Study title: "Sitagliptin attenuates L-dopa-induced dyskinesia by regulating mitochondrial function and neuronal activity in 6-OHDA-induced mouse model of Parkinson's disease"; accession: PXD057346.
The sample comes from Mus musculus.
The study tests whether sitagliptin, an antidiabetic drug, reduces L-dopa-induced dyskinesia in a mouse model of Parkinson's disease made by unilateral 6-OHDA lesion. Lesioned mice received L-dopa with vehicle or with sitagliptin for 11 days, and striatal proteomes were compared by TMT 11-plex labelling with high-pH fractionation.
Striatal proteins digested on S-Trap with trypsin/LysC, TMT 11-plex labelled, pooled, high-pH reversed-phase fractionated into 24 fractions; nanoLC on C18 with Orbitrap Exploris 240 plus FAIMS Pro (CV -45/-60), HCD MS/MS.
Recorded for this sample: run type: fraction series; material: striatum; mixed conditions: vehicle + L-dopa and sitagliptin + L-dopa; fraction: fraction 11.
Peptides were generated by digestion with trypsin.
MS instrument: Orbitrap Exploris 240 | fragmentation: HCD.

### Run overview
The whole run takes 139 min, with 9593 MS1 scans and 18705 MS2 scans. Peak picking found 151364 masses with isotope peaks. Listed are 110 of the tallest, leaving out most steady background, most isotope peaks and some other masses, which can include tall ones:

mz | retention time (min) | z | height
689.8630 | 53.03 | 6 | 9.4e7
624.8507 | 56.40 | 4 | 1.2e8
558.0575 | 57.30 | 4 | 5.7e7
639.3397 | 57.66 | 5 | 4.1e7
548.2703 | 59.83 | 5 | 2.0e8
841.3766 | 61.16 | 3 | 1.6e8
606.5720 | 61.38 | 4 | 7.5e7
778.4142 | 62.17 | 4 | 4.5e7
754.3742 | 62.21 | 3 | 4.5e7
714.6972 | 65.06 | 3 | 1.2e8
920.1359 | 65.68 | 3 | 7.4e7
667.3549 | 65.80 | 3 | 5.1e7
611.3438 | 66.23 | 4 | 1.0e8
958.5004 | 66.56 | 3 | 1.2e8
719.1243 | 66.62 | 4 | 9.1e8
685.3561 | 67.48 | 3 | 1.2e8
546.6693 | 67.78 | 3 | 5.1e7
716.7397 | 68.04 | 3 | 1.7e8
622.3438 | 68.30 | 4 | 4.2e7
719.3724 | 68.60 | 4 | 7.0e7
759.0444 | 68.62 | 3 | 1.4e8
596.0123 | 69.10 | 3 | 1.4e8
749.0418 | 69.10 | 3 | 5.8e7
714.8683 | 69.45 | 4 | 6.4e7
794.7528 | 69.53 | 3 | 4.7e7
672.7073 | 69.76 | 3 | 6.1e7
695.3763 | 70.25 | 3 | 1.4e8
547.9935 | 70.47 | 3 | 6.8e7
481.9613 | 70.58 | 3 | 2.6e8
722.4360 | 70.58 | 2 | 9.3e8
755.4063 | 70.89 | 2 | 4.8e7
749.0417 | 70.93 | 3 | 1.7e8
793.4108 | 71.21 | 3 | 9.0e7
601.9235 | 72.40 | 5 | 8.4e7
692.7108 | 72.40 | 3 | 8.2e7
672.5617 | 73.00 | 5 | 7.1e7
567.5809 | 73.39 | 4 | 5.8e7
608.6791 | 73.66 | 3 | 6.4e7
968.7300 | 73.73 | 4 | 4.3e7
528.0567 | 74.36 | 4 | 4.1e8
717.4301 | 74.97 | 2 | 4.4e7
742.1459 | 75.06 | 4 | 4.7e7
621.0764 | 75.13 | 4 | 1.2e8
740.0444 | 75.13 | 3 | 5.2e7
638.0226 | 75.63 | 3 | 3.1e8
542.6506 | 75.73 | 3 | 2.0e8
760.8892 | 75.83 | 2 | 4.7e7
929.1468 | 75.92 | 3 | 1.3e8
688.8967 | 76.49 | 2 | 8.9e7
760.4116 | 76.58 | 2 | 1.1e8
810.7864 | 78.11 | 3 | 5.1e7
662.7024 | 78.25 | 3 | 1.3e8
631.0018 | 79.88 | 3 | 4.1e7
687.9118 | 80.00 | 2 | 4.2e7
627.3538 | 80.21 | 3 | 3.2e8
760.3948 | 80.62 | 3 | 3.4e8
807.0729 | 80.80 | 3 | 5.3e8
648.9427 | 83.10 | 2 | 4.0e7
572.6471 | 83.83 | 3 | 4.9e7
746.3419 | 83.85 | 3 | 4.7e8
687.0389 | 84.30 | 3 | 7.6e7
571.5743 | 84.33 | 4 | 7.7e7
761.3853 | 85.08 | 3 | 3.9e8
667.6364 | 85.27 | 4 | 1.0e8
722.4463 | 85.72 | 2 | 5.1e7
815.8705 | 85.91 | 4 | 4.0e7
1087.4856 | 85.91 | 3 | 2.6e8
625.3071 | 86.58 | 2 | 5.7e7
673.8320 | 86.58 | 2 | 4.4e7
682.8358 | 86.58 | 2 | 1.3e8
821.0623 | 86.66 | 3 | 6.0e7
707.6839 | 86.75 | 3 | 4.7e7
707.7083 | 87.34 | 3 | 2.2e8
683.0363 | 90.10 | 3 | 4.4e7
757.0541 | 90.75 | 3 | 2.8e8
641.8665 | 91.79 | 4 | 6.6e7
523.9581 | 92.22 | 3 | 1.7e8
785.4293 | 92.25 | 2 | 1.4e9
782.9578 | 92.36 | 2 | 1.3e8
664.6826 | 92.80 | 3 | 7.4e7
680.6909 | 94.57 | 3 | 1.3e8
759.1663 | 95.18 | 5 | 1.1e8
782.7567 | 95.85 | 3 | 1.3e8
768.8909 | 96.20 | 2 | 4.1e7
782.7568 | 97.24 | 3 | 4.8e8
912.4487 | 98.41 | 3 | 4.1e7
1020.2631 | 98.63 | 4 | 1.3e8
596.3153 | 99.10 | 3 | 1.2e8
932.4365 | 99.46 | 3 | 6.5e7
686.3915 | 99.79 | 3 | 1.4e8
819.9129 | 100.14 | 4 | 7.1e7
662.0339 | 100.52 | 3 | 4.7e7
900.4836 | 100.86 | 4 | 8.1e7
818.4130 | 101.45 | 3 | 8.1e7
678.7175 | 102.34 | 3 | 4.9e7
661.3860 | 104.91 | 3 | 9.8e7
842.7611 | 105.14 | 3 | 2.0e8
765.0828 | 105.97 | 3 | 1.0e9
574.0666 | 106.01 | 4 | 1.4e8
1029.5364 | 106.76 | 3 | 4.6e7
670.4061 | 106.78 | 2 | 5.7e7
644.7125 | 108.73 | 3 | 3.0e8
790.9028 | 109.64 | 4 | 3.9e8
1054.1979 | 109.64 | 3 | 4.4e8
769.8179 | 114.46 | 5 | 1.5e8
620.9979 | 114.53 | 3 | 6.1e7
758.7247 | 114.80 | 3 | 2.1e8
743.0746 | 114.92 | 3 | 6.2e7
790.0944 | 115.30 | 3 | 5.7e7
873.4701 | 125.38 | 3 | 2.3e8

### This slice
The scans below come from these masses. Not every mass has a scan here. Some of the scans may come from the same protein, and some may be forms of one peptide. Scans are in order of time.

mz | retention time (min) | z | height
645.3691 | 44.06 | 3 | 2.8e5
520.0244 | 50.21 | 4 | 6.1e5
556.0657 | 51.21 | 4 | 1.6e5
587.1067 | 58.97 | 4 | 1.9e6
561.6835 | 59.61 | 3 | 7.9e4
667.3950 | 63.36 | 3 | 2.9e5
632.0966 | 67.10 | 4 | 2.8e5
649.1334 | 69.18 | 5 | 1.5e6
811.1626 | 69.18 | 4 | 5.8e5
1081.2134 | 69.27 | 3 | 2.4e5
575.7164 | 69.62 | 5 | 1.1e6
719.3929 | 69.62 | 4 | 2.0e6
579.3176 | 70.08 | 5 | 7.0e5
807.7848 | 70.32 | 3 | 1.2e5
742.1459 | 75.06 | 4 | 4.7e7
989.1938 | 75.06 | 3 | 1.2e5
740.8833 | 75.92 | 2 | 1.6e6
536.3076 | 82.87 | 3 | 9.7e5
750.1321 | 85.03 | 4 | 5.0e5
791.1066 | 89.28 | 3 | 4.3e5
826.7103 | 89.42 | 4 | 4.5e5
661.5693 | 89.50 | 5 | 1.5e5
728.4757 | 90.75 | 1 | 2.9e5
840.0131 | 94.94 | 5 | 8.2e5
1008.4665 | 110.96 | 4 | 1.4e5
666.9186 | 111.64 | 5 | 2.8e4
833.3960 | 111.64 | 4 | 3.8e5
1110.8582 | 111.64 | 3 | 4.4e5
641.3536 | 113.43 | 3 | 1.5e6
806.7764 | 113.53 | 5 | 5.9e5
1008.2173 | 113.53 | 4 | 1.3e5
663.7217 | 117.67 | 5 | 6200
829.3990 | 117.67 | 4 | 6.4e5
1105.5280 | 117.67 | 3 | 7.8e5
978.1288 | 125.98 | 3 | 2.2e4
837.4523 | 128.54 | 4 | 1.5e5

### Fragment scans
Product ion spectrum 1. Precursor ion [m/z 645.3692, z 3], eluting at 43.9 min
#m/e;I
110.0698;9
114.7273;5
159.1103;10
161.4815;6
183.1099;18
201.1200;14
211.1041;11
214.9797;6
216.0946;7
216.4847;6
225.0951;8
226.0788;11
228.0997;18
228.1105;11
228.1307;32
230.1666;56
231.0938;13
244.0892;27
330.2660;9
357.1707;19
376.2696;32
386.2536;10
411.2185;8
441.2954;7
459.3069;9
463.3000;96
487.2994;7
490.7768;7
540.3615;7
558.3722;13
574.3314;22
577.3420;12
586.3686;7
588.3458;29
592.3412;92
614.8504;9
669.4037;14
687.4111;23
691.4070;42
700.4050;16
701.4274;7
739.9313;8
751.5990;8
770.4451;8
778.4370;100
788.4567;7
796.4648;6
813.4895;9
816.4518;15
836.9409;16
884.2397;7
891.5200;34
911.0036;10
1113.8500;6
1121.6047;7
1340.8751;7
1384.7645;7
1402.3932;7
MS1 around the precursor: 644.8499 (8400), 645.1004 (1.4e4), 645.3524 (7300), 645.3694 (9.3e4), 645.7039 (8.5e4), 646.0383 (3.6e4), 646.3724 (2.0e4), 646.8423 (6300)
Leading candidate: INEVK(+229.16)TEISVESK(+229.16) (99%)
From: Twinfilin-2 (Twf2, Q9Z0P5)
Fragment assignments:
y1	376.2696
y2	463.3000
y3	592.3412
y4	691.4070
y5	778.4370
y6	891.5200
y8	1121.6047
y9++	739.9313
y12++	911.0036
b2	228.1307
b3	357.1707
b5	813.4895
y3-H2O	574.3314
b2-NH3	211.1041
b5-NH3	796.4648
IS-H2O internal	183.1099
IS internal	201.1200
NE-CO internal	216.0946
NE-H2O internal	226.0788
TE internal	231.0938
NE internal	244.0892
K(+229.16)T-H2O internal	441.2954
K(+229.16)T internal	459.3069
VK(+229.16)T-H2O internal	540.3615
VK(+229.16)T internal	558.3722
EVK(+229.16) internal	586.3686
K(+229.16)TE internal	588.3458
EVK(+229.16)T internal	687.4111
NEVK(+229.16) internal	700.4050
K(+229.16)TEI internal	701.4274
cleaved tag	230.1666

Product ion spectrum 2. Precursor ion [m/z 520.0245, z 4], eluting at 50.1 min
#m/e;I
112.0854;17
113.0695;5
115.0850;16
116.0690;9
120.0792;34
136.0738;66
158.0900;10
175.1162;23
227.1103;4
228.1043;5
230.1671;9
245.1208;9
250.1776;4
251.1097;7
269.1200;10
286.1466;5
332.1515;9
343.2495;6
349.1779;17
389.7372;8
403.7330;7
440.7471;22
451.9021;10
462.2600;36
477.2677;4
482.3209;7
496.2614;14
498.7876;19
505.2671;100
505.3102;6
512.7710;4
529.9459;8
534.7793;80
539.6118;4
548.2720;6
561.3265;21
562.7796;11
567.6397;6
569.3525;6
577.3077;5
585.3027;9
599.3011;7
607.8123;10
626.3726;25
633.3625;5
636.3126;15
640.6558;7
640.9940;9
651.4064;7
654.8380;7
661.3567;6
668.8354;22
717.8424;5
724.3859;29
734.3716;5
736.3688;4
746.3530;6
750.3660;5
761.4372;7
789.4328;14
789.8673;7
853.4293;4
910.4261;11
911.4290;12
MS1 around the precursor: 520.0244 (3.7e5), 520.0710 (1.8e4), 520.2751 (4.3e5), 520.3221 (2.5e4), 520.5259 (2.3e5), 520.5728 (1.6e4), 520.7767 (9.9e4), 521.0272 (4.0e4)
Leading candidate: (+229.16)-IRSGYFDERYVLSSR (99%)
From: Creatine kinase U-type, mitochondrial (Ckmt1, P30275)
Fragment assignments:
y1	175.1162
y3	349.1779
y4	462.2600
y5	561.3265
y6	724.3859
y7++	440.7471
y8++	505.2671
y9++	562.7796
y10++	636.3126
y11++	717.8424
y12++	746.3530
y13++	789.8673
b1	343.2495
b2++	250.1776
b5++	403.7330
b6++	477.2677
b7++	534.7793
b8++	599.3011
b9+++	451.9021
y1-NH3	158.0900
y2-NH3	245.1208
y3-NH3	332.1515
y8-H2O++	496.2614
b2-NH3	482.3209
b3-NH3	569.3525
b4-NH3	626.3726
b5-NH3	789.4328
b9-NH3++	668.8354
b10-NH3++	750.3660
ER internal	286.1466
ERYV internal	548.2720
immonium R-NH3	112.0854
immonium F	120.0792
immonium Y	136.0738
cleaved tag	230.1671

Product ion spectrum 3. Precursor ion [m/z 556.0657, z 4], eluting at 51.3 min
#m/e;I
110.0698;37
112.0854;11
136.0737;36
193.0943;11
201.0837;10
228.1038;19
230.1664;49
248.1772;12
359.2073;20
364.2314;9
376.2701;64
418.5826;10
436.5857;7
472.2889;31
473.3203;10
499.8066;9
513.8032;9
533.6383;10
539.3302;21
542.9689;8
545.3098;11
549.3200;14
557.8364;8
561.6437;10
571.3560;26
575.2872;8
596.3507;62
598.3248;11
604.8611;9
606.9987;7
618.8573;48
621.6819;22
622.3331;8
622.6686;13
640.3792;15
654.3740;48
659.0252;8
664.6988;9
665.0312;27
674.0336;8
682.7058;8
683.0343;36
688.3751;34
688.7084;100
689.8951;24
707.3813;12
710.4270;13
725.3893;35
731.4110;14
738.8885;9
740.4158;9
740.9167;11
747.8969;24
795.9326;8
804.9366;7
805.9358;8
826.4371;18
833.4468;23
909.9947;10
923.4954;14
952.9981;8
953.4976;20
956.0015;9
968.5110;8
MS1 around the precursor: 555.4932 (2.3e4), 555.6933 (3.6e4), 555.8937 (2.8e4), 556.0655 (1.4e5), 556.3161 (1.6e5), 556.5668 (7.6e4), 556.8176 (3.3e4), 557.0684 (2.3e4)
Leading candidate: (+229.16)-ELVREGIARAATEGYK(+229.16) (99%)
From: Isoaspartyl peptidase/L-asparaginase (Asrgl1, Q8C0M9)
Fragment assignments:
y1	376.2701
y2	539.3302
y3	596.3507
y4	725.3893
y5	826.4371
y7	968.5110
y9++	598.3248
y12++	747.8969
y15+++	621.6819
b1	359.2073
b2	472.2889
b3	571.3560
b4++	364.2314
b7++	513.8032
b8++	549.3200
b9+++	418.5826
b14+++	561.6437
b15++	923.4954
y4-H2O	707.3813
y12-H2O++	738.8885
b4-NH3	710.4270
b9-NH3++	618.8573
b10-NH3++	654.3740
b11-NH3++	689.8951
b12-NH3++	740.4158
b13-NH3++	804.9366
b14-NH3++	833.4468
immonium R-NH3	112.0854
immonium Y	136.0737
cleaved tag	230.1664
b12-NH3++ iso1	740.9167

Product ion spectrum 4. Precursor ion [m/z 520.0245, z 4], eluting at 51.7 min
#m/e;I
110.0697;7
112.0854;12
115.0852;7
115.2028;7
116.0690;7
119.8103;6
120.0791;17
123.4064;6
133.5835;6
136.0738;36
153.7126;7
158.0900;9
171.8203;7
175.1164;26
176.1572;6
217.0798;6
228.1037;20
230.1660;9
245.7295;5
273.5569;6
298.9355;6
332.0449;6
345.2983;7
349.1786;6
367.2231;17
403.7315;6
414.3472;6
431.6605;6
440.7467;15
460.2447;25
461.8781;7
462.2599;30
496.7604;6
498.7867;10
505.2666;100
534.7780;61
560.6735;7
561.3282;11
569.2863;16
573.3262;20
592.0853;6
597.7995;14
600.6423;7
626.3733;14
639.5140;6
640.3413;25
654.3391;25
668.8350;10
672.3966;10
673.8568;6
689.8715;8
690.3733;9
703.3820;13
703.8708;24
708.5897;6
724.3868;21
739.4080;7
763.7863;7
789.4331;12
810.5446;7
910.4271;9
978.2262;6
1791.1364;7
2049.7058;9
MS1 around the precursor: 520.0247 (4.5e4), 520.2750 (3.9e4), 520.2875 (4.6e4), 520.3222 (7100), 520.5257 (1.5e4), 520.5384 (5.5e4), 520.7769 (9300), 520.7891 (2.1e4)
Same precursor as scan 2, but 2 min later. Recurring here: scan 2's b7++, y1, y3, y4, y5, y6, y7++ and y8++.
Leading candidate: (+229.16)-IRSGYFDERYVLSSR (99%)
From: Creatine kinase U-type, mitochondrial (Ckmt1, P30275)
Fragment assignments:
y1	175.1164
y3	349.1786
y4	462.2599
y5	561.3282
y6	724.3868
y7++	440.7467
y8++	505.2666
b5++	403.7315
b7++	534.7780
y1-NH3	158.0900
b4-NH3	626.3733
b5-NH3	789.4331
b9-NH3++	668.8350
immonium R-NH3	112.0854
immonium F	120.0791
immonium Y	136.0738
cleaved tag	230.1660

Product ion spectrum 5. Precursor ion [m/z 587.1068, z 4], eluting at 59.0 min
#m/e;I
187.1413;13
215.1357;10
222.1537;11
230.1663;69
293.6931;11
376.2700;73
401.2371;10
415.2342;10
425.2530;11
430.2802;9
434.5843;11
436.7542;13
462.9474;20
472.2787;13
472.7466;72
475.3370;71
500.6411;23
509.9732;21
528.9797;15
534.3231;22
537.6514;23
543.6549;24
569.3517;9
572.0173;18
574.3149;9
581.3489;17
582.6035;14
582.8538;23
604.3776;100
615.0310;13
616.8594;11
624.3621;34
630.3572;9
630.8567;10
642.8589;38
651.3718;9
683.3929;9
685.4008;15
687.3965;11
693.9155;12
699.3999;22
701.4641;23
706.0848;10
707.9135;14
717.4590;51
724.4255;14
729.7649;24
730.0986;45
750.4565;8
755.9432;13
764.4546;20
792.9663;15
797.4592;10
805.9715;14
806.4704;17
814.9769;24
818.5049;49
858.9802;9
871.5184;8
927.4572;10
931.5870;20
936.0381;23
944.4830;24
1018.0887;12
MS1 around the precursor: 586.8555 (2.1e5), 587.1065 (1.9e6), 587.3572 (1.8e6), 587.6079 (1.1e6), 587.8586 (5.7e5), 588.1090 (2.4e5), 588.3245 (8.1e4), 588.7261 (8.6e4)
Leading candidate: (+229.16)-SIRNEDK(+229.16)ILTIEVK(+229.16) (99%)
From: DnaJ homolog subfamily B member 1 (Dnajb1, Q9QYJ3)
Fragment assignments:
y1	376.2700
y2	475.3370
y3	604.3776
y4	717.4590
y5	818.5049
y6	931.5870
y8++	701.4641
b2	430.2802
b3++	293.6931
b5++	415.2342
b6	944.4830
b6++	472.7466
b7++	651.3718
b7+++	434.5843
b8++	707.9135
b8+++	472.2787
b9++	764.4546
b9+++	509.9732
b10++	814.9769
b10+++	543.6549
b11++	871.5184
b11+++	581.3489
b12++	936.0381
b12+++	624.3621
b3-NH3	569.3517
b4-NH3	683.3929
b6-NH3	927.4572
b7-NH3++	642.8589
b8-NH3++	699.3999
b9-NH3++	755.9432
b10-H2O++	805.9715
b10-NH3++	806.4704
p-H2O++++	582.6035
p-NH3++++	582.8538
LT-CO internal	187.1413
LT internal	215.1357
cleaved tag	230.1663

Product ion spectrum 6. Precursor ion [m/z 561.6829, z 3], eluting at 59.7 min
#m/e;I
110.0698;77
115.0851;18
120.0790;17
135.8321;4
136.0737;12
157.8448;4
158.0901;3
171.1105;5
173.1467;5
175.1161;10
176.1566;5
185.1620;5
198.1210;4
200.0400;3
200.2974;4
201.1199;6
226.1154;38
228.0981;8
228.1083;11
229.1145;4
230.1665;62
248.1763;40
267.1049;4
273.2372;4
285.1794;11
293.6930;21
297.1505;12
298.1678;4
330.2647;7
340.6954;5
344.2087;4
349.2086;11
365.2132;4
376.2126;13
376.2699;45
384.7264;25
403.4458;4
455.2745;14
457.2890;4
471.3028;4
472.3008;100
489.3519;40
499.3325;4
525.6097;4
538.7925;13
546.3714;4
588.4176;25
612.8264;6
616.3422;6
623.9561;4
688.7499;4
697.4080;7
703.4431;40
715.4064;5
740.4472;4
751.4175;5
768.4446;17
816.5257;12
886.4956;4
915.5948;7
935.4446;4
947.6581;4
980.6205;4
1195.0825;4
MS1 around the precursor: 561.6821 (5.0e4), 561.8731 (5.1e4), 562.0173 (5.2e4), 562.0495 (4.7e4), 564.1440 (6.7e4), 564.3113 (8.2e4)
Leading candidate: K(+229.16)NPQAVLDVLK(+229.16) (85%); (+229.16)-KNPQAVLDVLK(+229.16) (10%)
Same sequence; the site is what is uncertain.
From: Serine/threonine-protein kinase PAK 2 (Pak2, Q8CIN4) (or a close relative)
Fragment assignments, taking the likeliest candidate:
y1	376.2699
y2	489.3519
y3	588.4176
y4	703.4431
y5	816.5257
y6	915.5948
b2	472.3008
b3++	285.1794
b4	697.4080
b4++	349.2086
b5	768.4446
b5++	384.7264
b2-NH3	455.2745
b4-NH3++	340.6954
b5-NH3	751.4175
b5-NH3++	376.2126
a1	330.2647
a5	740.4472
AV internal	171.1105
PQ-CO internal	198.1210
LD-CO internal	201.1199
PQ internal	226.1154
LD internal	229.1145
PQA internal	297.1505
cleaved tag	230.1665

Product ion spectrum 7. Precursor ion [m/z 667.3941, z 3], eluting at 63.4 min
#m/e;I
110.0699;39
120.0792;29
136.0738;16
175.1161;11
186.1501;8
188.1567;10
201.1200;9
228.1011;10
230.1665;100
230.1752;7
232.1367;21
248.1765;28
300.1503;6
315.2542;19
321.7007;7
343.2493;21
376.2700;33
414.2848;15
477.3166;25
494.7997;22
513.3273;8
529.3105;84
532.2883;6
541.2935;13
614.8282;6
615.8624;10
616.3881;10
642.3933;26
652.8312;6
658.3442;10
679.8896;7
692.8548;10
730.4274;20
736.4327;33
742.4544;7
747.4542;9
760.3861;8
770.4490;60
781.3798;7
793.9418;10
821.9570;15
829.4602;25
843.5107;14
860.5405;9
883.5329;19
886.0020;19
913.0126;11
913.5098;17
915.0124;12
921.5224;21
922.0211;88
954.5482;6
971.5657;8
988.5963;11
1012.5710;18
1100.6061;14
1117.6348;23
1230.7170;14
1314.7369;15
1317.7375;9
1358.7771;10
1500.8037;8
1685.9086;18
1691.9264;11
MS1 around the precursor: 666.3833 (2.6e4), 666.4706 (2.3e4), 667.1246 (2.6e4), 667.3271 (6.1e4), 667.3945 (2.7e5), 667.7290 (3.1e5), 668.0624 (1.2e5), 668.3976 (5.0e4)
Leading candidate: (+229.16)-LADIQIEQLNRTK(+229.16) (99%)
From: Prefoldin subunit 1 (Pfdn1, Q9CWM4)
Fragment assignments:
y1	376.2700
y2	477.3166
y4	747.4542
y5	860.5405
y6	988.5963
y6++	494.7997
y7	1117.6348
y8	1230.7170
y8++	615.8624
y9	1358.7771
y9++	679.8896
y10++	736.4327
y11++	793.9418
y12++	829.4602
b1	343.2493
b2	414.2848
b3	529.3105
b4	642.3933
b5	770.4490
b6	883.5329
b7	1012.5710
y3-NH3	616.3881
y4-NH3	730.4274
y5-NH3	843.5107
y6-NH3	971.5657
y7-NH3	1100.6061
a1	315.2542
a5	742.4544
ADI internal	300.1503
cleaved tag	230.1665

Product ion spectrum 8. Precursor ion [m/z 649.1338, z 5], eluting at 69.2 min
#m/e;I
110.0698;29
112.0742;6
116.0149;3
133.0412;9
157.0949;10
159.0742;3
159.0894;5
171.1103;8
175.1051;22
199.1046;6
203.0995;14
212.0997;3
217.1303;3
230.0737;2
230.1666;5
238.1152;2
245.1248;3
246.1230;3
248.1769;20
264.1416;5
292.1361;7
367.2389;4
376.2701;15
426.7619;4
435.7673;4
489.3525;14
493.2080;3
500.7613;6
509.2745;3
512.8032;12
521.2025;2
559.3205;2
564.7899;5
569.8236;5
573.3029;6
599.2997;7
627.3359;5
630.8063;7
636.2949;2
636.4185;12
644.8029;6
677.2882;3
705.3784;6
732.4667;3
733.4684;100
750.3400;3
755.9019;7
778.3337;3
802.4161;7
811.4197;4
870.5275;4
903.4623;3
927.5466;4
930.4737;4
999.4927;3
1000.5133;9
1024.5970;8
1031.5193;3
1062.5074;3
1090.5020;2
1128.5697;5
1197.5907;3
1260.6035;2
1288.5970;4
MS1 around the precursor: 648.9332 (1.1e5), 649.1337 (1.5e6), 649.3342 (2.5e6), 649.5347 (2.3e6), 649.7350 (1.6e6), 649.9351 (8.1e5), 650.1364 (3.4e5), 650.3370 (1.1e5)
Leading candidate: (+229.16)-TTPTGWTLDQC(+57.02)IQTGVDNPGHPFIK(+229.16) (90%)
From: Creatine kinase U-type, mitochondrial (Ckmt1, P30275)
Fragment assignments:
y1	376.2701
y2	489.3525
y3	636.4185
y4	733.4684
y4++	367.2389
y5	870.5275
y5++	435.7673
y6	927.5466
y7	1024.5970
y7++	512.8032
y8++	569.8236
y9++	627.3359
y11++	705.3784
y12++	755.9019
y13-NH3++	811.4197
GV internal	157.0949
TG internal	159.0742
TP-CO internal	171.1103
TP internal	199.1046
NP internal	212.0997
PF-CO internal	217.1303
DN internal	230.0737
PF internal	245.1248
PGH internal	292.1361
immonium H	110.0698
immonium C(cam)	133.0412
immonium W	159.0894
cleaved tag	230.1666

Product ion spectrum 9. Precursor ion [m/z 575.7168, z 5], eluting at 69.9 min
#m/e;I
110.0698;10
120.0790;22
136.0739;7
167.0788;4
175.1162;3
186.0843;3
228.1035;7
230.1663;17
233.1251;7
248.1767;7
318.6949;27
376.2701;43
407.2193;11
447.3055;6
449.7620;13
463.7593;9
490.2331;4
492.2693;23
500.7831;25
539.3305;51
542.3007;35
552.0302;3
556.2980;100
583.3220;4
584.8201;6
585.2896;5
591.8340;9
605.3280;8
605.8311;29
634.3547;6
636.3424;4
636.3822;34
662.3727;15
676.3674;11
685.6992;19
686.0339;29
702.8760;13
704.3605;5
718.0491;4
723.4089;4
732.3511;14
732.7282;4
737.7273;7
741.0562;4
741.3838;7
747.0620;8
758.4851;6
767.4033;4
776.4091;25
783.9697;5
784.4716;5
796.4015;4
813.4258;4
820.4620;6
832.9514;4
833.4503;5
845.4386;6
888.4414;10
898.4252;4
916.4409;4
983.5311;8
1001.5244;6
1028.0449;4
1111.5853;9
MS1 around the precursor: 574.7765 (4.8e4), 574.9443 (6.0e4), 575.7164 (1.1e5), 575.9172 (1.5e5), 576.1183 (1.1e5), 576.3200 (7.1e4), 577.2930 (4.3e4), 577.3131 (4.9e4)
Leading candidate: (+229.16)-RPSENLGQVLFGERIEPSPYK(+229.16) (99%)
From: Transmembrane 9 superfamily member 2 (Tm9sf2, P58021)
Fragment assignments:
y1	376.2701
y2	539.3305
y3	636.3822
y3++	318.6949
y4	723.4089
y5	820.4620
y10++	702.8760
y11++	776.4091
y12++	832.9514
b5	813.4258
b5++	407.2193
b6++	463.7593
b7	983.5311
b7++	492.2693
b8	1111.5853
b8++	556.2980
b9++	605.8311
b10++	662.3727
b16++	1028.0449
b16+++	685.6992
b17+++	718.0491
b18+++	747.0620
y11-H2O++	767.4033
b5-NH3	796.4015
GQ internal	186.0843
FGER internal	490.2331
immonium F	120.0790
immonium Y	136.0739
cleaved tag	230.1663
b16+++ iso1	686.0339
y12++ iso1	833.4503

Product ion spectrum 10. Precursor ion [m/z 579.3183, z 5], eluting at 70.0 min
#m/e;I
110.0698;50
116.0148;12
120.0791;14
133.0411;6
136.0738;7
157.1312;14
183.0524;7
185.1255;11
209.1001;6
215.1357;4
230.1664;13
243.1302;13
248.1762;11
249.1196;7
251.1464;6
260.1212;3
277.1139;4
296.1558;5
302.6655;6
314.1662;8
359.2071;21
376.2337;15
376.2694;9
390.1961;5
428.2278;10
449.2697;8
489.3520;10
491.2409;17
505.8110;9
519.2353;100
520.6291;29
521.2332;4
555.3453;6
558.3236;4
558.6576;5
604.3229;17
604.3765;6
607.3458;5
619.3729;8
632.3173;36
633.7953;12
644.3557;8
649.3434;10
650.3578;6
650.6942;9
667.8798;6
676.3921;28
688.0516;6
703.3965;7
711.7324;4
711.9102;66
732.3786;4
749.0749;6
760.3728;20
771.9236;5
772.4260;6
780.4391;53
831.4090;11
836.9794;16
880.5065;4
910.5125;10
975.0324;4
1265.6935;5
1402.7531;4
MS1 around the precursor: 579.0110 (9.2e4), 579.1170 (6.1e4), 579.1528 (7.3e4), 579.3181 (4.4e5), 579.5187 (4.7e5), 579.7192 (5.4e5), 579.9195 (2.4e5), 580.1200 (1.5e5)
Leading candidate: (+229.16)-EC(+57.02)LQALEFLHANQVIHRDIK(+229.16) (99%)
From: Serine/threonine-protein kinase PAK 2 (Pak2, Q8CIN4)
Fragment assignments:
y1	376.2694
y2	489.3520
y3	604.3765
y5++	449.2697
y6++	505.8110
y7++	555.3453
y8++	619.3729
y9++	676.3921
y10++	711.9102
y11++	780.4391
y11+++	520.6291
y12++	836.9794
y12+++	558.3236
y13++	910.5125
y13+++	607.3458
y14++	975.0324
y14+++	650.3578
y15+++	688.0516
y16+++	711.7324
b1	359.2071
b2	519.2353
b3	632.3173
b4	760.3728
b5	831.4090
y5-NH3	880.5065
y9-NH3++	667.8798
y10-NH3++	703.3965
y11-NH3++	771.9236
a2	491.2409
a3	604.3229
a4	732.3786
AL-CO internal	157.1312
AL internal	185.1255
HA internal	209.1001
LE-CO internal	215.1357
LE internal	243.1302
EF-CO internal	249.1196
LH internal	251.1464
EF internal	277.1139
ALE-H2O internal	296.1558
ALE internal	314.1662
LEF internal	390.1961
immonium H	110.0698
immonium F	120.0791
immonium C(cam)	133.0411
cleaved tag	230.1664
y12+++ iso1	558.6576
y14+++ iso1	650.6942
y11-NH3++ iso1	772.4260

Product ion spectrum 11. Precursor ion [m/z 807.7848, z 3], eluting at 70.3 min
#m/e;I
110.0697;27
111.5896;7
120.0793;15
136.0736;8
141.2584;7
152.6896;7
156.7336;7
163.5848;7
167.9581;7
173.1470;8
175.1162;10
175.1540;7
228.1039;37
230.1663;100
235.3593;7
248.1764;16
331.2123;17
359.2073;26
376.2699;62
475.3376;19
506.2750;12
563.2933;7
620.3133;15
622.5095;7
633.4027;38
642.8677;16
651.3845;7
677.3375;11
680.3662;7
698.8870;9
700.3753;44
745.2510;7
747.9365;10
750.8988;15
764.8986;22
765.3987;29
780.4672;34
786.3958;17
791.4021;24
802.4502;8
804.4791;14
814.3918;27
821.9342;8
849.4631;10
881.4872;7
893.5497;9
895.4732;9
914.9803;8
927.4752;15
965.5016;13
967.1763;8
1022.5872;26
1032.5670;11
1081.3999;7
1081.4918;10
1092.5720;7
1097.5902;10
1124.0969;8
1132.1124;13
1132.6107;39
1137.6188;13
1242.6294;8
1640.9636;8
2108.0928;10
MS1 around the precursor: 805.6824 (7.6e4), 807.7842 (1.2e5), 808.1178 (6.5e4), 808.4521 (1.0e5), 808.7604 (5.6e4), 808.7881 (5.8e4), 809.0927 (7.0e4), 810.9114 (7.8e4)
Leading candidate: (+229.16)-EFGGGHIK(+229.16)DELFGTVK(+229.16) (99%)
From: Twinfilin-2 (Twf2, Q9Z0P5)
Fragment assignments:
y1	376.2699
y2	475.3376
y4	633.4027
y5	780.4672
y6	893.5497
y7	1022.5872
y8	1137.6188
y9++	747.9365
y10++	804.4791
b1	359.2073
b2	506.2750
b3	563.2933
b4	620.3133
b5	677.3375
b6	814.3918
b7	927.4752
b8++	642.8677
b9++	700.3753
b10++	764.8986
b14-NH3++	965.5016
a1	331.2123
a6	786.3958
immonium H	110.0697
immonium F	120.0793
cleaved tag	230.1663
b10++ iso1	765.3987

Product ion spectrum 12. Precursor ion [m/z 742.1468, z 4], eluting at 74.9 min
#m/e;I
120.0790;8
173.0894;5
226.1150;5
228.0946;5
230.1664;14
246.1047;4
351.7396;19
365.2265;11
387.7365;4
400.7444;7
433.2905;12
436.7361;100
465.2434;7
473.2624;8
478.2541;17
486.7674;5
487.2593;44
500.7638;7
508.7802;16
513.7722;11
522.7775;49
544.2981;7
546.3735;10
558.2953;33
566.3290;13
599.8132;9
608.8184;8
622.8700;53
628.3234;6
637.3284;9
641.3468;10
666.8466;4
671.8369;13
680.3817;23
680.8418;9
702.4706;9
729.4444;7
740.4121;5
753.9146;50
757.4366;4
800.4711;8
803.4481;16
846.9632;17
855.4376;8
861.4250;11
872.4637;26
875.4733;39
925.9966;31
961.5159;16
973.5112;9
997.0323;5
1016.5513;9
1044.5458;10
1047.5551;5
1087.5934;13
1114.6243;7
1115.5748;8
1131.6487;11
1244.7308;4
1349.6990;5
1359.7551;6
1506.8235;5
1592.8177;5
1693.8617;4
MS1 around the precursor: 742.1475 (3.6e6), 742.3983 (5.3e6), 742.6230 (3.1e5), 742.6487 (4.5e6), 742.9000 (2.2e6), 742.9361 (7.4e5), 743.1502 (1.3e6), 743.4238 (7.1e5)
Leading candidate: (+229.16)-RGTGGVDTAATGSVFDISNLDRLGK(+229.16) (99%)
From: Creatine kinase U-type, mitochondrial (Ckmt1, P30275)
Fragment assignments:
y2	433.2905
y3	546.3735
y4	702.4706
y4++	351.7396
y8	1131.6487
y8++	566.3290
y9	1244.7308
y9++	622.8700
y10	1359.7551
y10++	680.3817
y11	1506.8235
y11++	753.9146
y12++	803.4481
y13++	846.9632
y14++	875.4733
y15++	925.9966
y16++	961.5159
y16+++	641.3468
y17++	997.0323
y18++	1047.5551
b6	757.4366
b7	872.4637
b7++	436.7361
b8	973.5112
b8++	487.2593
b9	1044.5458
b9++	522.7775
b10	1115.5748
b10++	558.2953
b11++	608.8184
b12++	637.3284
b13++	680.8418
b16++	861.4250
y5-NH3	800.4711
y8-NH3	1114.6243
b6-NH3	740.4121
b7-NH3	855.4376
b8-H2O++	478.2541
b9-H2O++	513.7722
b11-H2O++	599.8132
b12-H2O++	628.3234
b13-H2O++	671.8369
a6	729.4444
a9	1016.5513
a10	1087.5934
TA internal	173.0894
TGS-H2O internal	228.0946
TGS internal	246.1047
immonium F	120.0790
cleaved tag	230.1664

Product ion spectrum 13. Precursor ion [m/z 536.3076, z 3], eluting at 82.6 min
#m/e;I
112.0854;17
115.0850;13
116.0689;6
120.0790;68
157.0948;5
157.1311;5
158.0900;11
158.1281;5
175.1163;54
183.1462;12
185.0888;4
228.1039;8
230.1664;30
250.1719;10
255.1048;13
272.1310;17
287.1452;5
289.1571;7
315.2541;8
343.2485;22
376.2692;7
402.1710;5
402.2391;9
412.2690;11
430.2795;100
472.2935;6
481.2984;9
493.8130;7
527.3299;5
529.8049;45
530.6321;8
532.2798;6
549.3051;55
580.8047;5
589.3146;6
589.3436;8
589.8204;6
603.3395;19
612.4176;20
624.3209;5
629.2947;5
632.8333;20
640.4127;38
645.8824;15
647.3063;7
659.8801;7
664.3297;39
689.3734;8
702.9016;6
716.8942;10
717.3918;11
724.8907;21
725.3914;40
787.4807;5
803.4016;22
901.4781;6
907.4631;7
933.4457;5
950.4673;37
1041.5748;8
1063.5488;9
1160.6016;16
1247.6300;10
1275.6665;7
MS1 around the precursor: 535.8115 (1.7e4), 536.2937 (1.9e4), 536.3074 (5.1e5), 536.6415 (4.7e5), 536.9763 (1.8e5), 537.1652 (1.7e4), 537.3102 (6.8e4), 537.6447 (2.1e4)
Leading candidate: (+229.16)-LSPIFRDFLNR (99%)
From: Serine/threonine-protein kinase PAK 2 (Pak2, Q8CIN4)
Fragment assignments:
y1	175.1163
y2	289.1571
y3	402.2391
y4	549.3051
y5	664.3297
y9++	589.3146
y10++	632.8333
b1	343.2485
b2	430.2795
b3	527.3299
b4	640.4127
b5	787.4807
b6++	472.2935
b7++	529.8049
b8++	603.3395
b9++	659.8801
b10++	716.8942
y1-NH3	158.0900
y2-NH3	272.1310
y4-NH3	532.2798
y5-NH3	647.3063
y6-NH3	803.4016
y7-NH3	950.4673
y8-NH3	1063.5488
y9-NH3	1160.6016
y9-NH3++	580.8047
y10-NH3	1247.6300
y10-NH3++	624.3209
b2-H2O	412.2690
b7-NH3	1041.5748
a1	315.2541
a4	612.4176
p-NH3+++	530.6321
SP-CO internal	157.0948
SP internal	185.0888
immonium R-NH3	112.0854
immonium F	120.0790
cleaved tag	230.1664
y9++ iso1	589.8204
b10++ iso1	717.3918

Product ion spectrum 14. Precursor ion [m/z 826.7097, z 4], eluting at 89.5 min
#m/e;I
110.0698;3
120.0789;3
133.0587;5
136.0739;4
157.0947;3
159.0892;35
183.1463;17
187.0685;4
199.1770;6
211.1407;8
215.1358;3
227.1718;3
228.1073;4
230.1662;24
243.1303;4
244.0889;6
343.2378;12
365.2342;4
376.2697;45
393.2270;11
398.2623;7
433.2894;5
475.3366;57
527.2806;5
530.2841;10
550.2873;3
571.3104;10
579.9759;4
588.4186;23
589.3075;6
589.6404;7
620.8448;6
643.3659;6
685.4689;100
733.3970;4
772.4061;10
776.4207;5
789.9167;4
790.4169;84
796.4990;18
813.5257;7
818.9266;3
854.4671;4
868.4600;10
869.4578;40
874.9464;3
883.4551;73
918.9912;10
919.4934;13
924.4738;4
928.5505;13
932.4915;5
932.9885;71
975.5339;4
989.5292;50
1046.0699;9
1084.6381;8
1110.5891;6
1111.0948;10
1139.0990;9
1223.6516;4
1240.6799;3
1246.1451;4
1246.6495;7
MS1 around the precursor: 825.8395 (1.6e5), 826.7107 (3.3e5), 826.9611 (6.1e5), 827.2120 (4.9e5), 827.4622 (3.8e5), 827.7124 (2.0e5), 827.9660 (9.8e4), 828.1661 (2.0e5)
Leading candidate: (+229.16)-YHIEVNRVPAGNWVLIEGVDQPIVK(+229.16) (99%)
From: 116 kDa U5 small nuclear ribonucleoprotein component (Eftud2, O08810)
Fragment assignments:
y1	376.2697
y2	475.3366
y3	588.4186
y4	685.4689
y4++	343.2378
y5	813.5257
y6	928.5505
y8	1084.6381
b1	393.2270
b2	530.2841
b3	643.3659
b4	772.4061
b7++	571.3104
b8	1240.6799
b8++	620.8448
b11++	733.3970
b12++	790.4169
b12+++	527.2806
b13++	883.4551
b13+++	589.3075
b14++	932.9885
b15++	989.5292
b16++	1046.0699
b17++	1110.5891
b18++	1139.0990
b20++	1246.1451
y5-NH3	796.4990
y16-NH3++	975.5339
b8-NH3	1223.6516
b13-NH3++	874.9464
b14-NH3++	924.4738
a1	365.2342
GV internal	157.0947
PI-CO internal	183.1463
EG internal	187.0685
LI-CO internal	199.1770
PI internal	211.1407
IE-CO internal	215.1358
LI internal	227.1718
IE internal	243.1303
DQ internal	244.0889
immonium H	110.0698
immonium Y	136.0739
immonium W	159.0892
cleaved tag	230.1662
b13+++ iso1	589.6404
b17++ iso1	1111.0948
b20++ iso1	1246.6495

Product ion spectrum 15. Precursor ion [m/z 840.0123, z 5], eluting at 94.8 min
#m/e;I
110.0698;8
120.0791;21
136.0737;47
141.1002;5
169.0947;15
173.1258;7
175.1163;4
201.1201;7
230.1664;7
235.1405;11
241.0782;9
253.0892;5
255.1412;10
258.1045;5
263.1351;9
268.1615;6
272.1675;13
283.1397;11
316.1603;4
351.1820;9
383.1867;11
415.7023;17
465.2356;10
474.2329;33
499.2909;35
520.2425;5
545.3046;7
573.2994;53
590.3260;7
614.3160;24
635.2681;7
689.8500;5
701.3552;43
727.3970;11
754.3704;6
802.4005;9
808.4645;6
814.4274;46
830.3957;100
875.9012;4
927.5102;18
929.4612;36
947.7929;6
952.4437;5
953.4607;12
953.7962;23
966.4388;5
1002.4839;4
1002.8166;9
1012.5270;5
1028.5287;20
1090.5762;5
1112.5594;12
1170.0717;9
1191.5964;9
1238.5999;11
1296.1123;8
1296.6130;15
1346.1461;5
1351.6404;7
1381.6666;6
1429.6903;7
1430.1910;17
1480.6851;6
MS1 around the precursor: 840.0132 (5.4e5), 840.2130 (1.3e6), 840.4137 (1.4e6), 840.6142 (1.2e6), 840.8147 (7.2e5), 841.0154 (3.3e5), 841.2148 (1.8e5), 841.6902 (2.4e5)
Leading candidate: (+229.16)-DEVQEVVYFPAVDHDAESK(+229.16)VEC(+57.02)TYISIDQVPR (99%)
From: Secernin-1 (Scrn1, Q9CZC8)
Fragment assignments:
y1	175.1163
y2	272.1675
y4	499.2909
y5	614.3160
y6	727.3970
y7	814.4274
y8	927.5102
y9	1090.5762
y11	1351.6404
y12	1480.6851
y15++	1012.5270
y17++	1112.5594
y18++	1170.0717
y19++	1238.5999
y20++	1296.1123
y23++	1429.6903
y23+++	953.4607
b2	474.2329
b3	573.2994
b4	701.3552
b5	830.3957
b6	929.4612
b7	1028.5287
b8	1191.5964
b22+++	1002.4839
y2-NH3	255.1412
a3	545.3046
a5	802.4005
PA-CO internal	141.1002
PA internal	169.0947
IS-CO internal	173.1258
IS internal	201.1201
VY-CO internal	235.1405
DH internal	253.0892
QE internal	258.1045
VY internal	263.1351
PAV internal	268.1615
FPA internal	316.1603
PAVD internal	383.1867
PAVDH internal	520.2425
PAVDHD internal	635.2681
immonium H	110.0698
immonium F	120.0791
immonium Y	136.0737
cleaved tag	230.1664
y23+++ iso1	953.7962
b22+++ iso1	1002.8166
y20++ iso1	1296.6130
y23++ iso1	1430.1910

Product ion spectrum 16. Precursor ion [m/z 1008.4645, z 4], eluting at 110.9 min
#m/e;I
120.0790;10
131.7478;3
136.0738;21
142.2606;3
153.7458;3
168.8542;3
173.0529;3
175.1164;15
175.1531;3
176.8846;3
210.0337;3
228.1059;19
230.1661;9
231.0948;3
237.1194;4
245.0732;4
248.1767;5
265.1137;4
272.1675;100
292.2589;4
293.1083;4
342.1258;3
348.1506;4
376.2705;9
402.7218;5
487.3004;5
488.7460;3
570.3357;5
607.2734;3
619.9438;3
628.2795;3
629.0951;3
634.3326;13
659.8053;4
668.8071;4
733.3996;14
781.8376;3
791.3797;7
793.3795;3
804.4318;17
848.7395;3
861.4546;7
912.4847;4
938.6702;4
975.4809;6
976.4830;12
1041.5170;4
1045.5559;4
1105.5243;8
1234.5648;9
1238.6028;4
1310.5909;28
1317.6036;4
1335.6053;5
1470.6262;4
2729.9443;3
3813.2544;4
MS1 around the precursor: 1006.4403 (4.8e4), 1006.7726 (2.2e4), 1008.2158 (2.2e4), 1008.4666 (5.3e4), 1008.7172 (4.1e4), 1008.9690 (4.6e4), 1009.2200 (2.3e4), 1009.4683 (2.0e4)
Leading candidate: (+229.16)-TVGM(+15.99)VAGDEETYEVFAELFDPVIQERHN(+0.98)GYDPR isolated at M+1 (85%); (+229.16)-TVGM(+15.99)VAGDEETYEVFAELFDPVIQ(+0.98)ERHNGYDPR isolated at M+1 (5%)
From: Creatine kinase U-type, mitochondrial (Ckmt1, P30275)
Fragment assignments, taking the likeliest candidate:
y1	175.1164
y2	272.1675
y5	607.2734
y13++	791.3797
b3	487.3004
b4	634.3326
b5	733.3996
b6	804.4318
b7	861.4546
b8	976.4830
b9	1105.5243
b10	1234.5648
b11	1335.6053
b4-CH4SO	570.3357
b8-CH4SO	912.4847
b11-H2O	1317.6036
GD internal	173.0529
ET internal	231.0948
TY-CO internal	237.1194
DE internal	245.0732
TY internal	265.1137
YE internal	293.1083
FAE internal	348.1506
immonium F	120.0790
immonium Y	136.0738
cleaved tag	230.1661

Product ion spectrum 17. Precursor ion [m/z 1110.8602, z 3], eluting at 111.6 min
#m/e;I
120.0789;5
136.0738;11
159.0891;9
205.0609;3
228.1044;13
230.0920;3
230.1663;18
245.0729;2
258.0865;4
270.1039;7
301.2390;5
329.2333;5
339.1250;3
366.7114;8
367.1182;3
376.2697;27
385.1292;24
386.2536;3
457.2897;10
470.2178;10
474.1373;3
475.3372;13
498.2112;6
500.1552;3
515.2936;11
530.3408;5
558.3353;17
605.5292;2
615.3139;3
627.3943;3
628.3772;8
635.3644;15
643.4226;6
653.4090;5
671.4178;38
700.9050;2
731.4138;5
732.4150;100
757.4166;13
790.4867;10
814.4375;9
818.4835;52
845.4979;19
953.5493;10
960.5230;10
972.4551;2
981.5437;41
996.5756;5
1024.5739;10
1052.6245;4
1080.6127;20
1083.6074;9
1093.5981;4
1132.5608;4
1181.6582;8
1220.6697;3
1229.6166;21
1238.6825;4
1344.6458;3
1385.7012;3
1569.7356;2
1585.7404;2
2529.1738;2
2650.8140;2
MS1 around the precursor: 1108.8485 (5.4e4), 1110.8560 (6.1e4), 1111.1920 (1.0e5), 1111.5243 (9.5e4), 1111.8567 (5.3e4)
Leading candidate: (+229.16)-VQTLFYVTGM(+15.99)GWDENDPGDDLPC(+57.02)VK(+229.16) (99%)
From: Transmembrane protein 132B (Tmem132b, F7BAB2)
Fragment assignments:
y1	376.2697
y2	475.3372
y3	635.3644
y4	732.4150
y4++	366.7114
y5	845.4979
y6	960.5230
y8	1132.5608
y9	1229.6166
y9++	615.3139
y10	1344.6458
b1	329.2333
b2	457.2897
b3	558.3353
b4	671.4178
b5	818.4835
b6	981.5437
b7	1080.6127
b8	1181.6582
b9	1238.6825
b10	1385.7012
b4-H2O	653.4090
b9-H2O	1220.6697
a1	301.2390
a3	530.3408
a4	643.4226
a5	790.4867
a6	953.5493
GM(+15.99) internal	205.0609
PC(+57.02)-CO internal	230.0920
DE internal	245.0729
PC(+57.02) internal	258.0865
DPG internal	270.1039
DPGD internal	385.1292
DEND internal	474.1373
PGDDL internal	498.2112
immonium F	120.0789
immonium Y	136.0738
immonium W	159.0891
cleaved tag	230.1663

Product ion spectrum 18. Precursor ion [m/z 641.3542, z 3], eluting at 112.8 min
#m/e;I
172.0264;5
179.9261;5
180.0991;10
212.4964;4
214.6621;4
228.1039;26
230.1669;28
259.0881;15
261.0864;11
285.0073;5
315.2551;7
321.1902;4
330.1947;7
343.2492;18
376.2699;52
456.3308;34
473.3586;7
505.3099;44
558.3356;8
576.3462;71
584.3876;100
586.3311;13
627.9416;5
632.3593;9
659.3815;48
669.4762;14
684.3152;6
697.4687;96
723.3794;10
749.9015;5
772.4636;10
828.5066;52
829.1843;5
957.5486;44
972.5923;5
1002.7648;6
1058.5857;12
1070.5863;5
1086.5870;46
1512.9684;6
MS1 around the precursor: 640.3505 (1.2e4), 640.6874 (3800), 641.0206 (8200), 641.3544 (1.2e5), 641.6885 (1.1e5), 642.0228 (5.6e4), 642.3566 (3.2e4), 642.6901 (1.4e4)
Leading candidate: (+229.16)-LIQLMEEIM(+15.99)AEK(+229.16) (99%)
From: Probable ATP-dependent RNA helicase DDX17 (Ddx17, Q501J6)
Fragment assignments:
y1	376.2699
y2	505.3099
y3	576.3462
y4	723.3794
b1	343.2492
b2	456.3308
b3	584.3876
b4	697.4687
b5	828.5066
b6	957.5486
b7	1086.5870
y3-H2O	558.3356
y4-CH4SO	659.3815
y5-CH4SO	772.4636
a1	315.2551
a4	669.4762
EE internal	259.0881
ME internal	261.0864
cleaved tag	230.1669

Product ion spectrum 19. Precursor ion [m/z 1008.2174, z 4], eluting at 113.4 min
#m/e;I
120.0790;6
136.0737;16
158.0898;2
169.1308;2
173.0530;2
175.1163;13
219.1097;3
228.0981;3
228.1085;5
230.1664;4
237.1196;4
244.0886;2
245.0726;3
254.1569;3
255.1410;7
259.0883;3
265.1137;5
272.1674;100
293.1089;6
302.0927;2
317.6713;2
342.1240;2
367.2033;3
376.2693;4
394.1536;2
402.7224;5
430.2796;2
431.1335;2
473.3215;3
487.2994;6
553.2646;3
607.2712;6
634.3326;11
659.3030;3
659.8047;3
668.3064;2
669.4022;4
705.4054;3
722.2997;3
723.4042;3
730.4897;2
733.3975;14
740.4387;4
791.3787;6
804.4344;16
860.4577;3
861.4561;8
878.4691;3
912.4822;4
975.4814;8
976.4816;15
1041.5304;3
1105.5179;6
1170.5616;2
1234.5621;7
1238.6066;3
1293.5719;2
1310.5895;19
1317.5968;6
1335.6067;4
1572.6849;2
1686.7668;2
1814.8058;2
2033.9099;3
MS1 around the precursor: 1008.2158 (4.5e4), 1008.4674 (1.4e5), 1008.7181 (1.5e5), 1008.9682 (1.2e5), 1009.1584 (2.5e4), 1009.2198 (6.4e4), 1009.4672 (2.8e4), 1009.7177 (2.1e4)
Leading candidate: (+229.16)-TVGM(+15.99)VAGDEETYEVFAELFDPVIQERHN(+0.98)GYDPR (90%)
From: Creatine kinase U-type, mitochondrial (Ckmt1, P30275)
Fragment assignments:
y1	175.1163
y2	272.1674
y5	607.2712
y6	722.2997
y13++	791.3787
b2	430.2796
b3	487.2994
b4	634.3326
b5	733.3975
b6	804.4344
b7	861.4561
b8	976.4816
b9	1105.5179
b10	1234.5621
b11	1335.6067
y1-NH3	158.0898
y2-H2O	254.1569
y2-NH3	255.1410
b5-CH4SO	669.4022
b6-CH4SO	740.4387
b8-CH4SO	912.4822
b9-CH4SO	1041.5304
b10-CH4SO	1170.5616
b11-H2O	1317.5968
a5	705.4054
GD internal	173.0530
FA internal	219.1097
TY-CO internal	237.1196
AGD internal	244.0886
DE internal	245.0726
EE internal	259.0883
TY internal	265.1137
YE internal	293.1089
GDE internal	302.0927
ETY internal	394.1536
GDEE internal	431.1335
PVIQER internal	723.4042
immonium F	120.0790
immonium Y	136.0737
cleaved tag	230.1664

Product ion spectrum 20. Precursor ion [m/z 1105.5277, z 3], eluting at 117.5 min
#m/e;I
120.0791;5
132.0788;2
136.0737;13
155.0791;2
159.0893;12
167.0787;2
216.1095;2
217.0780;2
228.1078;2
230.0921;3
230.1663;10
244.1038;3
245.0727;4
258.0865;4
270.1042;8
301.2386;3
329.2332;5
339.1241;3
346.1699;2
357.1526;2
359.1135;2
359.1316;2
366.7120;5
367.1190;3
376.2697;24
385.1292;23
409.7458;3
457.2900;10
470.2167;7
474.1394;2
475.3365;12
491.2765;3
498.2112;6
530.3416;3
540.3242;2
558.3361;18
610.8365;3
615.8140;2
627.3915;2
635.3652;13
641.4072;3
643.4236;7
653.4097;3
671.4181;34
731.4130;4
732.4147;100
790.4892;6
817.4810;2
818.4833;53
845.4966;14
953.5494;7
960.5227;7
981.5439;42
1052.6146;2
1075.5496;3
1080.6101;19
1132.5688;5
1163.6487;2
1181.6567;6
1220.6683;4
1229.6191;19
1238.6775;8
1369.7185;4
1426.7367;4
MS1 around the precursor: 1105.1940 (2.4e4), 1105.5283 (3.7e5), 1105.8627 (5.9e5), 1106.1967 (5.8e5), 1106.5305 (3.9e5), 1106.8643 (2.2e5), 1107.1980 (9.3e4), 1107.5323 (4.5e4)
Relative to scan 17, this peptide measures about 16.00 Da lighter. Recurring here: that scan's y2, y3, y4, y4++, y5, y6, y8 and y9. Moved by the same mass: scan 17's b10 to 1369.7185.
Leading candidate: (+229.16)-VQTLFYVTGMGWDENDPGDDLPC(+57.02)VK(+229.16) (99%)
From: Transmembrane protein 132B (Tmem132b, F7BAB2)
Fragment assignments:
y1	376.2697
y2	475.3365
y3	635.3652
y4	732.4147
y4++	366.7120
y5	845.4966
y6	960.5227
y7	1075.5496
y8	1132.5688
y9	1229.6191
b1	329.2332
b2	457.2900
b3	558.3361
b4	671.4181
b5	818.4833
b6	981.5439
b7	1080.6101
b8	1181.6567
b9	1238.6775
b10	1369.7185
b11	1426.7367
b3-H2O	540.3242
b4-H2O	653.4097
b8-H2O	1163.6487
b9-H2O	1220.6683
a1	301.2386
a3	530.3416
a4	643.4236
a5	790.4892
a6	953.5494
a7	1052.6146
PG internal	155.0791
GW-CO internal	216.1095
DE-CO internal	217.0780
PC(+57.02)-CO internal	230.0921
GW internal	244.1038
DE internal	245.0727
PC(+57.02) internal	258.0865
DPG internal	270.1042
PC(+57.02)V internal	357.1526
DEN internal	359.1135
GWD internal	359.1316
DPGD internal	385.1292
DEND internal	474.1394
PGDDL internal	498.2112
immonium F	120.0791
immonium Y	136.0737
immonium W	159.0893
cleaved tag	230.1663

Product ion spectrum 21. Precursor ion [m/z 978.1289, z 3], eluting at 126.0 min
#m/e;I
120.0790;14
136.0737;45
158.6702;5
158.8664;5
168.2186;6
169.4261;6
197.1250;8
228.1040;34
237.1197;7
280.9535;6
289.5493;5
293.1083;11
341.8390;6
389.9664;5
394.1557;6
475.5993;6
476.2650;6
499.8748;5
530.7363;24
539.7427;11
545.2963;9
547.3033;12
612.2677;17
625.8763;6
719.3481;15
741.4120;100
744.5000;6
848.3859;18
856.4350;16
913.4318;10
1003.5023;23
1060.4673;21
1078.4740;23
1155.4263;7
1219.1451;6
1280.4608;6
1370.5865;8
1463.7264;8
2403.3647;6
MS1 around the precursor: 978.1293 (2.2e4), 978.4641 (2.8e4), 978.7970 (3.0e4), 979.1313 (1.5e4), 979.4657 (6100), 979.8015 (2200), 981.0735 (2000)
Leading candidate: (+229.16)-M(+15.99)VAGDEETYEVFAELFDPVIQER (90%)
From: Creatine kinase U-type, mitochondrial (Ckmt1, P30275)
Fragment assignments:
y4	545.2963
y6	741.4120
y7	856.4350
y8	1003.5023
y12	1463.7264
b2	476.2650
b3	547.3033
b5	719.3481
b6	848.3859
b8	1078.4740
b10	1370.5865
b7-CH4SO	913.4318
b8-H2O	1060.4673
PV internal	197.1250
YE internal	293.1083
ETY internal	394.1557
immonium F	120.0790
immonium Y	136.0737

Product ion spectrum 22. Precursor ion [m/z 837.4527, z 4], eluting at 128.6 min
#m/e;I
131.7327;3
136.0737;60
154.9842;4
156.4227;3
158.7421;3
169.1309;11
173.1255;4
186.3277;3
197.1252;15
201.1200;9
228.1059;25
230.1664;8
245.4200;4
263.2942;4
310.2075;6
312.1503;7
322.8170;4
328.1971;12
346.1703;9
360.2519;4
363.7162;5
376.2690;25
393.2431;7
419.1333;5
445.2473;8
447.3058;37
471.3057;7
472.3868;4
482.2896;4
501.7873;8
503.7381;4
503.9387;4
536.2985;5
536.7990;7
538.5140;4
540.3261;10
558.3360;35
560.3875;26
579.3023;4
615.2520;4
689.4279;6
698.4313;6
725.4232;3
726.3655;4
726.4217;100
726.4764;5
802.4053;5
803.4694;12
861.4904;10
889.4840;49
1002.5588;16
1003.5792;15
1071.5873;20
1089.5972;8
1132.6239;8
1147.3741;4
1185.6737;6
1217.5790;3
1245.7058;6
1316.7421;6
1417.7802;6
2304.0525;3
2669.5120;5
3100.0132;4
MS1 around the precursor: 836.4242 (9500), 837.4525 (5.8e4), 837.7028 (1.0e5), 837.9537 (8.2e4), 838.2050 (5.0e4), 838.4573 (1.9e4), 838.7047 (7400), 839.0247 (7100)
Leading candidate: (+229.16)-GLASPAYLSLSSEDPVLTALELSNELAK(+229.16) (99%)
From: Short transient receptor potential channel 3 (Trpc3, Q9QZC1)
Fragment assignments:
y1	376.2690
y2	447.3058
y3	560.3875
y4	689.4279
y5	803.4694
y7	1003.5792
y8	1132.6239
y9	1245.7058
y10	1316.7421
y11	1417.7802
b3	471.3057
b4	558.3360
b6	726.4217
b7	889.4840
b8	1002.5588
b9	1089.5972
b4-H2O	540.3261
b9-H2O	1071.5873
a6	698.4313
a7	861.4904
PV-CO internal	169.1309
LS-CO internal	173.1255
PV internal	197.1252
LS internal	201.1200
PVL internal	310.2075
DPV internal	312.1503
SSED internal	419.1333
PVLTA internal	482.2896
immonium Y	136.0737
cleaved tag	230.1664

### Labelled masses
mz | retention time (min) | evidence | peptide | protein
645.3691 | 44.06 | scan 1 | INEVK(+229.16)TEISVESK(+229.16) | Twf2
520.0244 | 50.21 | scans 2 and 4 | (+229.16)-IRSGYFDERYVLSSR | Ckmt1
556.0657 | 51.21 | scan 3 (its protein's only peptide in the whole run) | (+229.16)-ELVREGIARAATEGYK(+229.16) | Asrgl1 (rests on one peptide)
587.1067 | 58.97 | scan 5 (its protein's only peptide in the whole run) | (+229.16)-SIRNEDK(+229.16)ILTIEVK(+229.16) | Dnajb1 (rests on one peptide)
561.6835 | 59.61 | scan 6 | K(+229.16)NPQAVLDVLK(+229.16) (site uncertain) | Pak2 (or a close relative)
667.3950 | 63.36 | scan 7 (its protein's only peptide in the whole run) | (+229.16)-LADIQIEQLNRTK(+229.16) | Pfdn1 (rests on one peptide)
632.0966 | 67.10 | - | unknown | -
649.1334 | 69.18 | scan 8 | (+229.16)-TTPTGWTLDQC(+57.02)IQTGVDNPGHPFIK(+229.16) | Ckmt1
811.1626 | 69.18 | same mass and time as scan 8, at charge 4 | (+229.16)-TTPTGWTLDQC(+57.02)IQTGVDNPGHPFIK(+229.16) | Ckmt1
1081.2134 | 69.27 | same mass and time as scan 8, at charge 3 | (+229.16)-TTPTGWTLDQC(+57.02)IQTGVDNPGHPFIK(+229.16) | Ckmt1
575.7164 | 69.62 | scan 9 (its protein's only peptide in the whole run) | (+229.16)-RPSENLGQVLFGERIEPSPYK(+229.16) | Tm9sf2 (rests on one peptide)
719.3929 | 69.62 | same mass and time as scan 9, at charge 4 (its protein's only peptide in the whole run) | (+229.16)-RPSENLGQVLFGERIEPSPYK(+229.16) | Tm9sf2 (rests on one peptide)
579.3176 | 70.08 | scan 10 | (+229.16)-EC(+57.02)LQALEFLHANQVIHRDIK(+229.16) | Pak2
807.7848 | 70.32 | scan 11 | (+229.16)-EFGGGHIK(+229.16)DELFGTVK(+229.16) | Twf2
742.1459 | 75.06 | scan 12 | (+229.16)-RGTGGVDTAATGSVFDISNLDRLGK(+229.16) | Ckmt1
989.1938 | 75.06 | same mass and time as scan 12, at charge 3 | (+229.16)-RGTGGVDTAATGSVFDISNLDRLGK(+229.16) | Ckmt1
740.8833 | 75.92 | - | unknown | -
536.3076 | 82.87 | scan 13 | (+229.16)-LSPIFRDFLNR | Pak2
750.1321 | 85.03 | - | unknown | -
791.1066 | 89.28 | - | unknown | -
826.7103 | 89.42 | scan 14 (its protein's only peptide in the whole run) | (+229.16)-YHIEVNRVPAGNWVLIEGVDQPIVK(+229.16) | Eftud2 (rests on one peptide)
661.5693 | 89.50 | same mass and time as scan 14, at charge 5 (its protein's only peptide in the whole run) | (+229.16)-YHIEVNRVPAGNWVLIEGVDQPIVK(+229.16) | Eftud2 (rests on one peptide)
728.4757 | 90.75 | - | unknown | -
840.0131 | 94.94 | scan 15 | (+229.16)-DEVQEVVYFPAVDHDAESK(+229.16)VEC(+57.02)TYISIDQVPR | Scrn1
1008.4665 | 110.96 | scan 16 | (+229.16)-TVGM(+15.99)VAGDEETYEVFAELFDPVIQERHN(+0.98)GYDPR isolated at M+1 | Ckmt1
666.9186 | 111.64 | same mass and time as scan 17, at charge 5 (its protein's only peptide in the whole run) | (+229.16)-VQTLFYVTGM(+15.99)GWDENDPGDDLPC(+57.02)VK(+229.16) | Tmem132b (rests on one peptide)
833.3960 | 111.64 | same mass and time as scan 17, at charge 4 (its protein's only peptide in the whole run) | (+229.16)-VQTLFYVTGM(+15.99)GWDENDPGDDLPC(+57.02)VK(+229.16) | Tmem132b (rests on one peptide)
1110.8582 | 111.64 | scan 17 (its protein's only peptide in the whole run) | (+229.16)-VQTLFYVTGM(+15.99)GWDENDPGDDLPC(+57.02)VK(+229.16) | Tmem132b (rests on one peptide)
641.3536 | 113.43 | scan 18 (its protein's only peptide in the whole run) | (+229.16)-LIQLMEEIM(+15.99)AEK(+229.16) | Ddx17 (rests on one peptide)
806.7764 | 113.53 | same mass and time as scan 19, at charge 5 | (+229.16)-TVGM(+15.99)VAGDEETYEVFAELFDPVIQERHN(+0.98)GYDPR | Ckmt1
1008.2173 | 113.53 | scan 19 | (+229.16)-TVGM(+15.99)VAGDEETYEVFAELFDPVIQERHN(+0.98)GYDPR | Ckmt1
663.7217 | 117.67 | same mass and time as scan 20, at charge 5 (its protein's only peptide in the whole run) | (+229.16)-VQTLFYVTGMGWDENDPGDDLPC(+57.02)VK(+229.16) | Tmem132b (rests on one peptide)
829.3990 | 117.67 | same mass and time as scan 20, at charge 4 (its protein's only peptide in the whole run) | (+229.16)-VQTLFYVTGMGWDENDPGDDLPC(+57.02)VK(+229.16) | Tmem132b (rests on one peptide)
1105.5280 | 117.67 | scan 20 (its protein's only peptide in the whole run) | (+229.16)-VQTLFYVTGMGWDENDPGDDLPC(+57.02)VK(+229.16) | Tmem132b (rests on one peptide)
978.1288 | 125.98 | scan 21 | (+229.16)-M(+15.99)VAGDEETYEVFAELFDPVIQER | Ckmt1
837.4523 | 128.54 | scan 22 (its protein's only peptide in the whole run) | (+229.16)-GLASPAYLSLSSEDPVLTALELSNELAK(+229.16) | Trpc3 (rests on one peptide)

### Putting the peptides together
- Scans 1 and 11: 2 peptides of Twinfilin-2 (Twf2, Q9Z0P5). These scans cover residues 111-126 and 159-171 of its 349 residues.
- Scans 2, 4, 8, 12, 16, 19 and 21: 5 peptides of Creatine kinase U-type, mitochondrial (Ckmt1, P30275). These scans cover residues 80-137, 150-164 and 354-378 of its 418 residues.
- Scans 6, 10 and 13: 3 peptides of Serine/threonine-protein kinase PAK 2 (Pak2, Q8CIN4). These scans cover residues 118-128, 351-370 and 469-479 of its 524 residues. 1 of the peptides could also come from a close relative.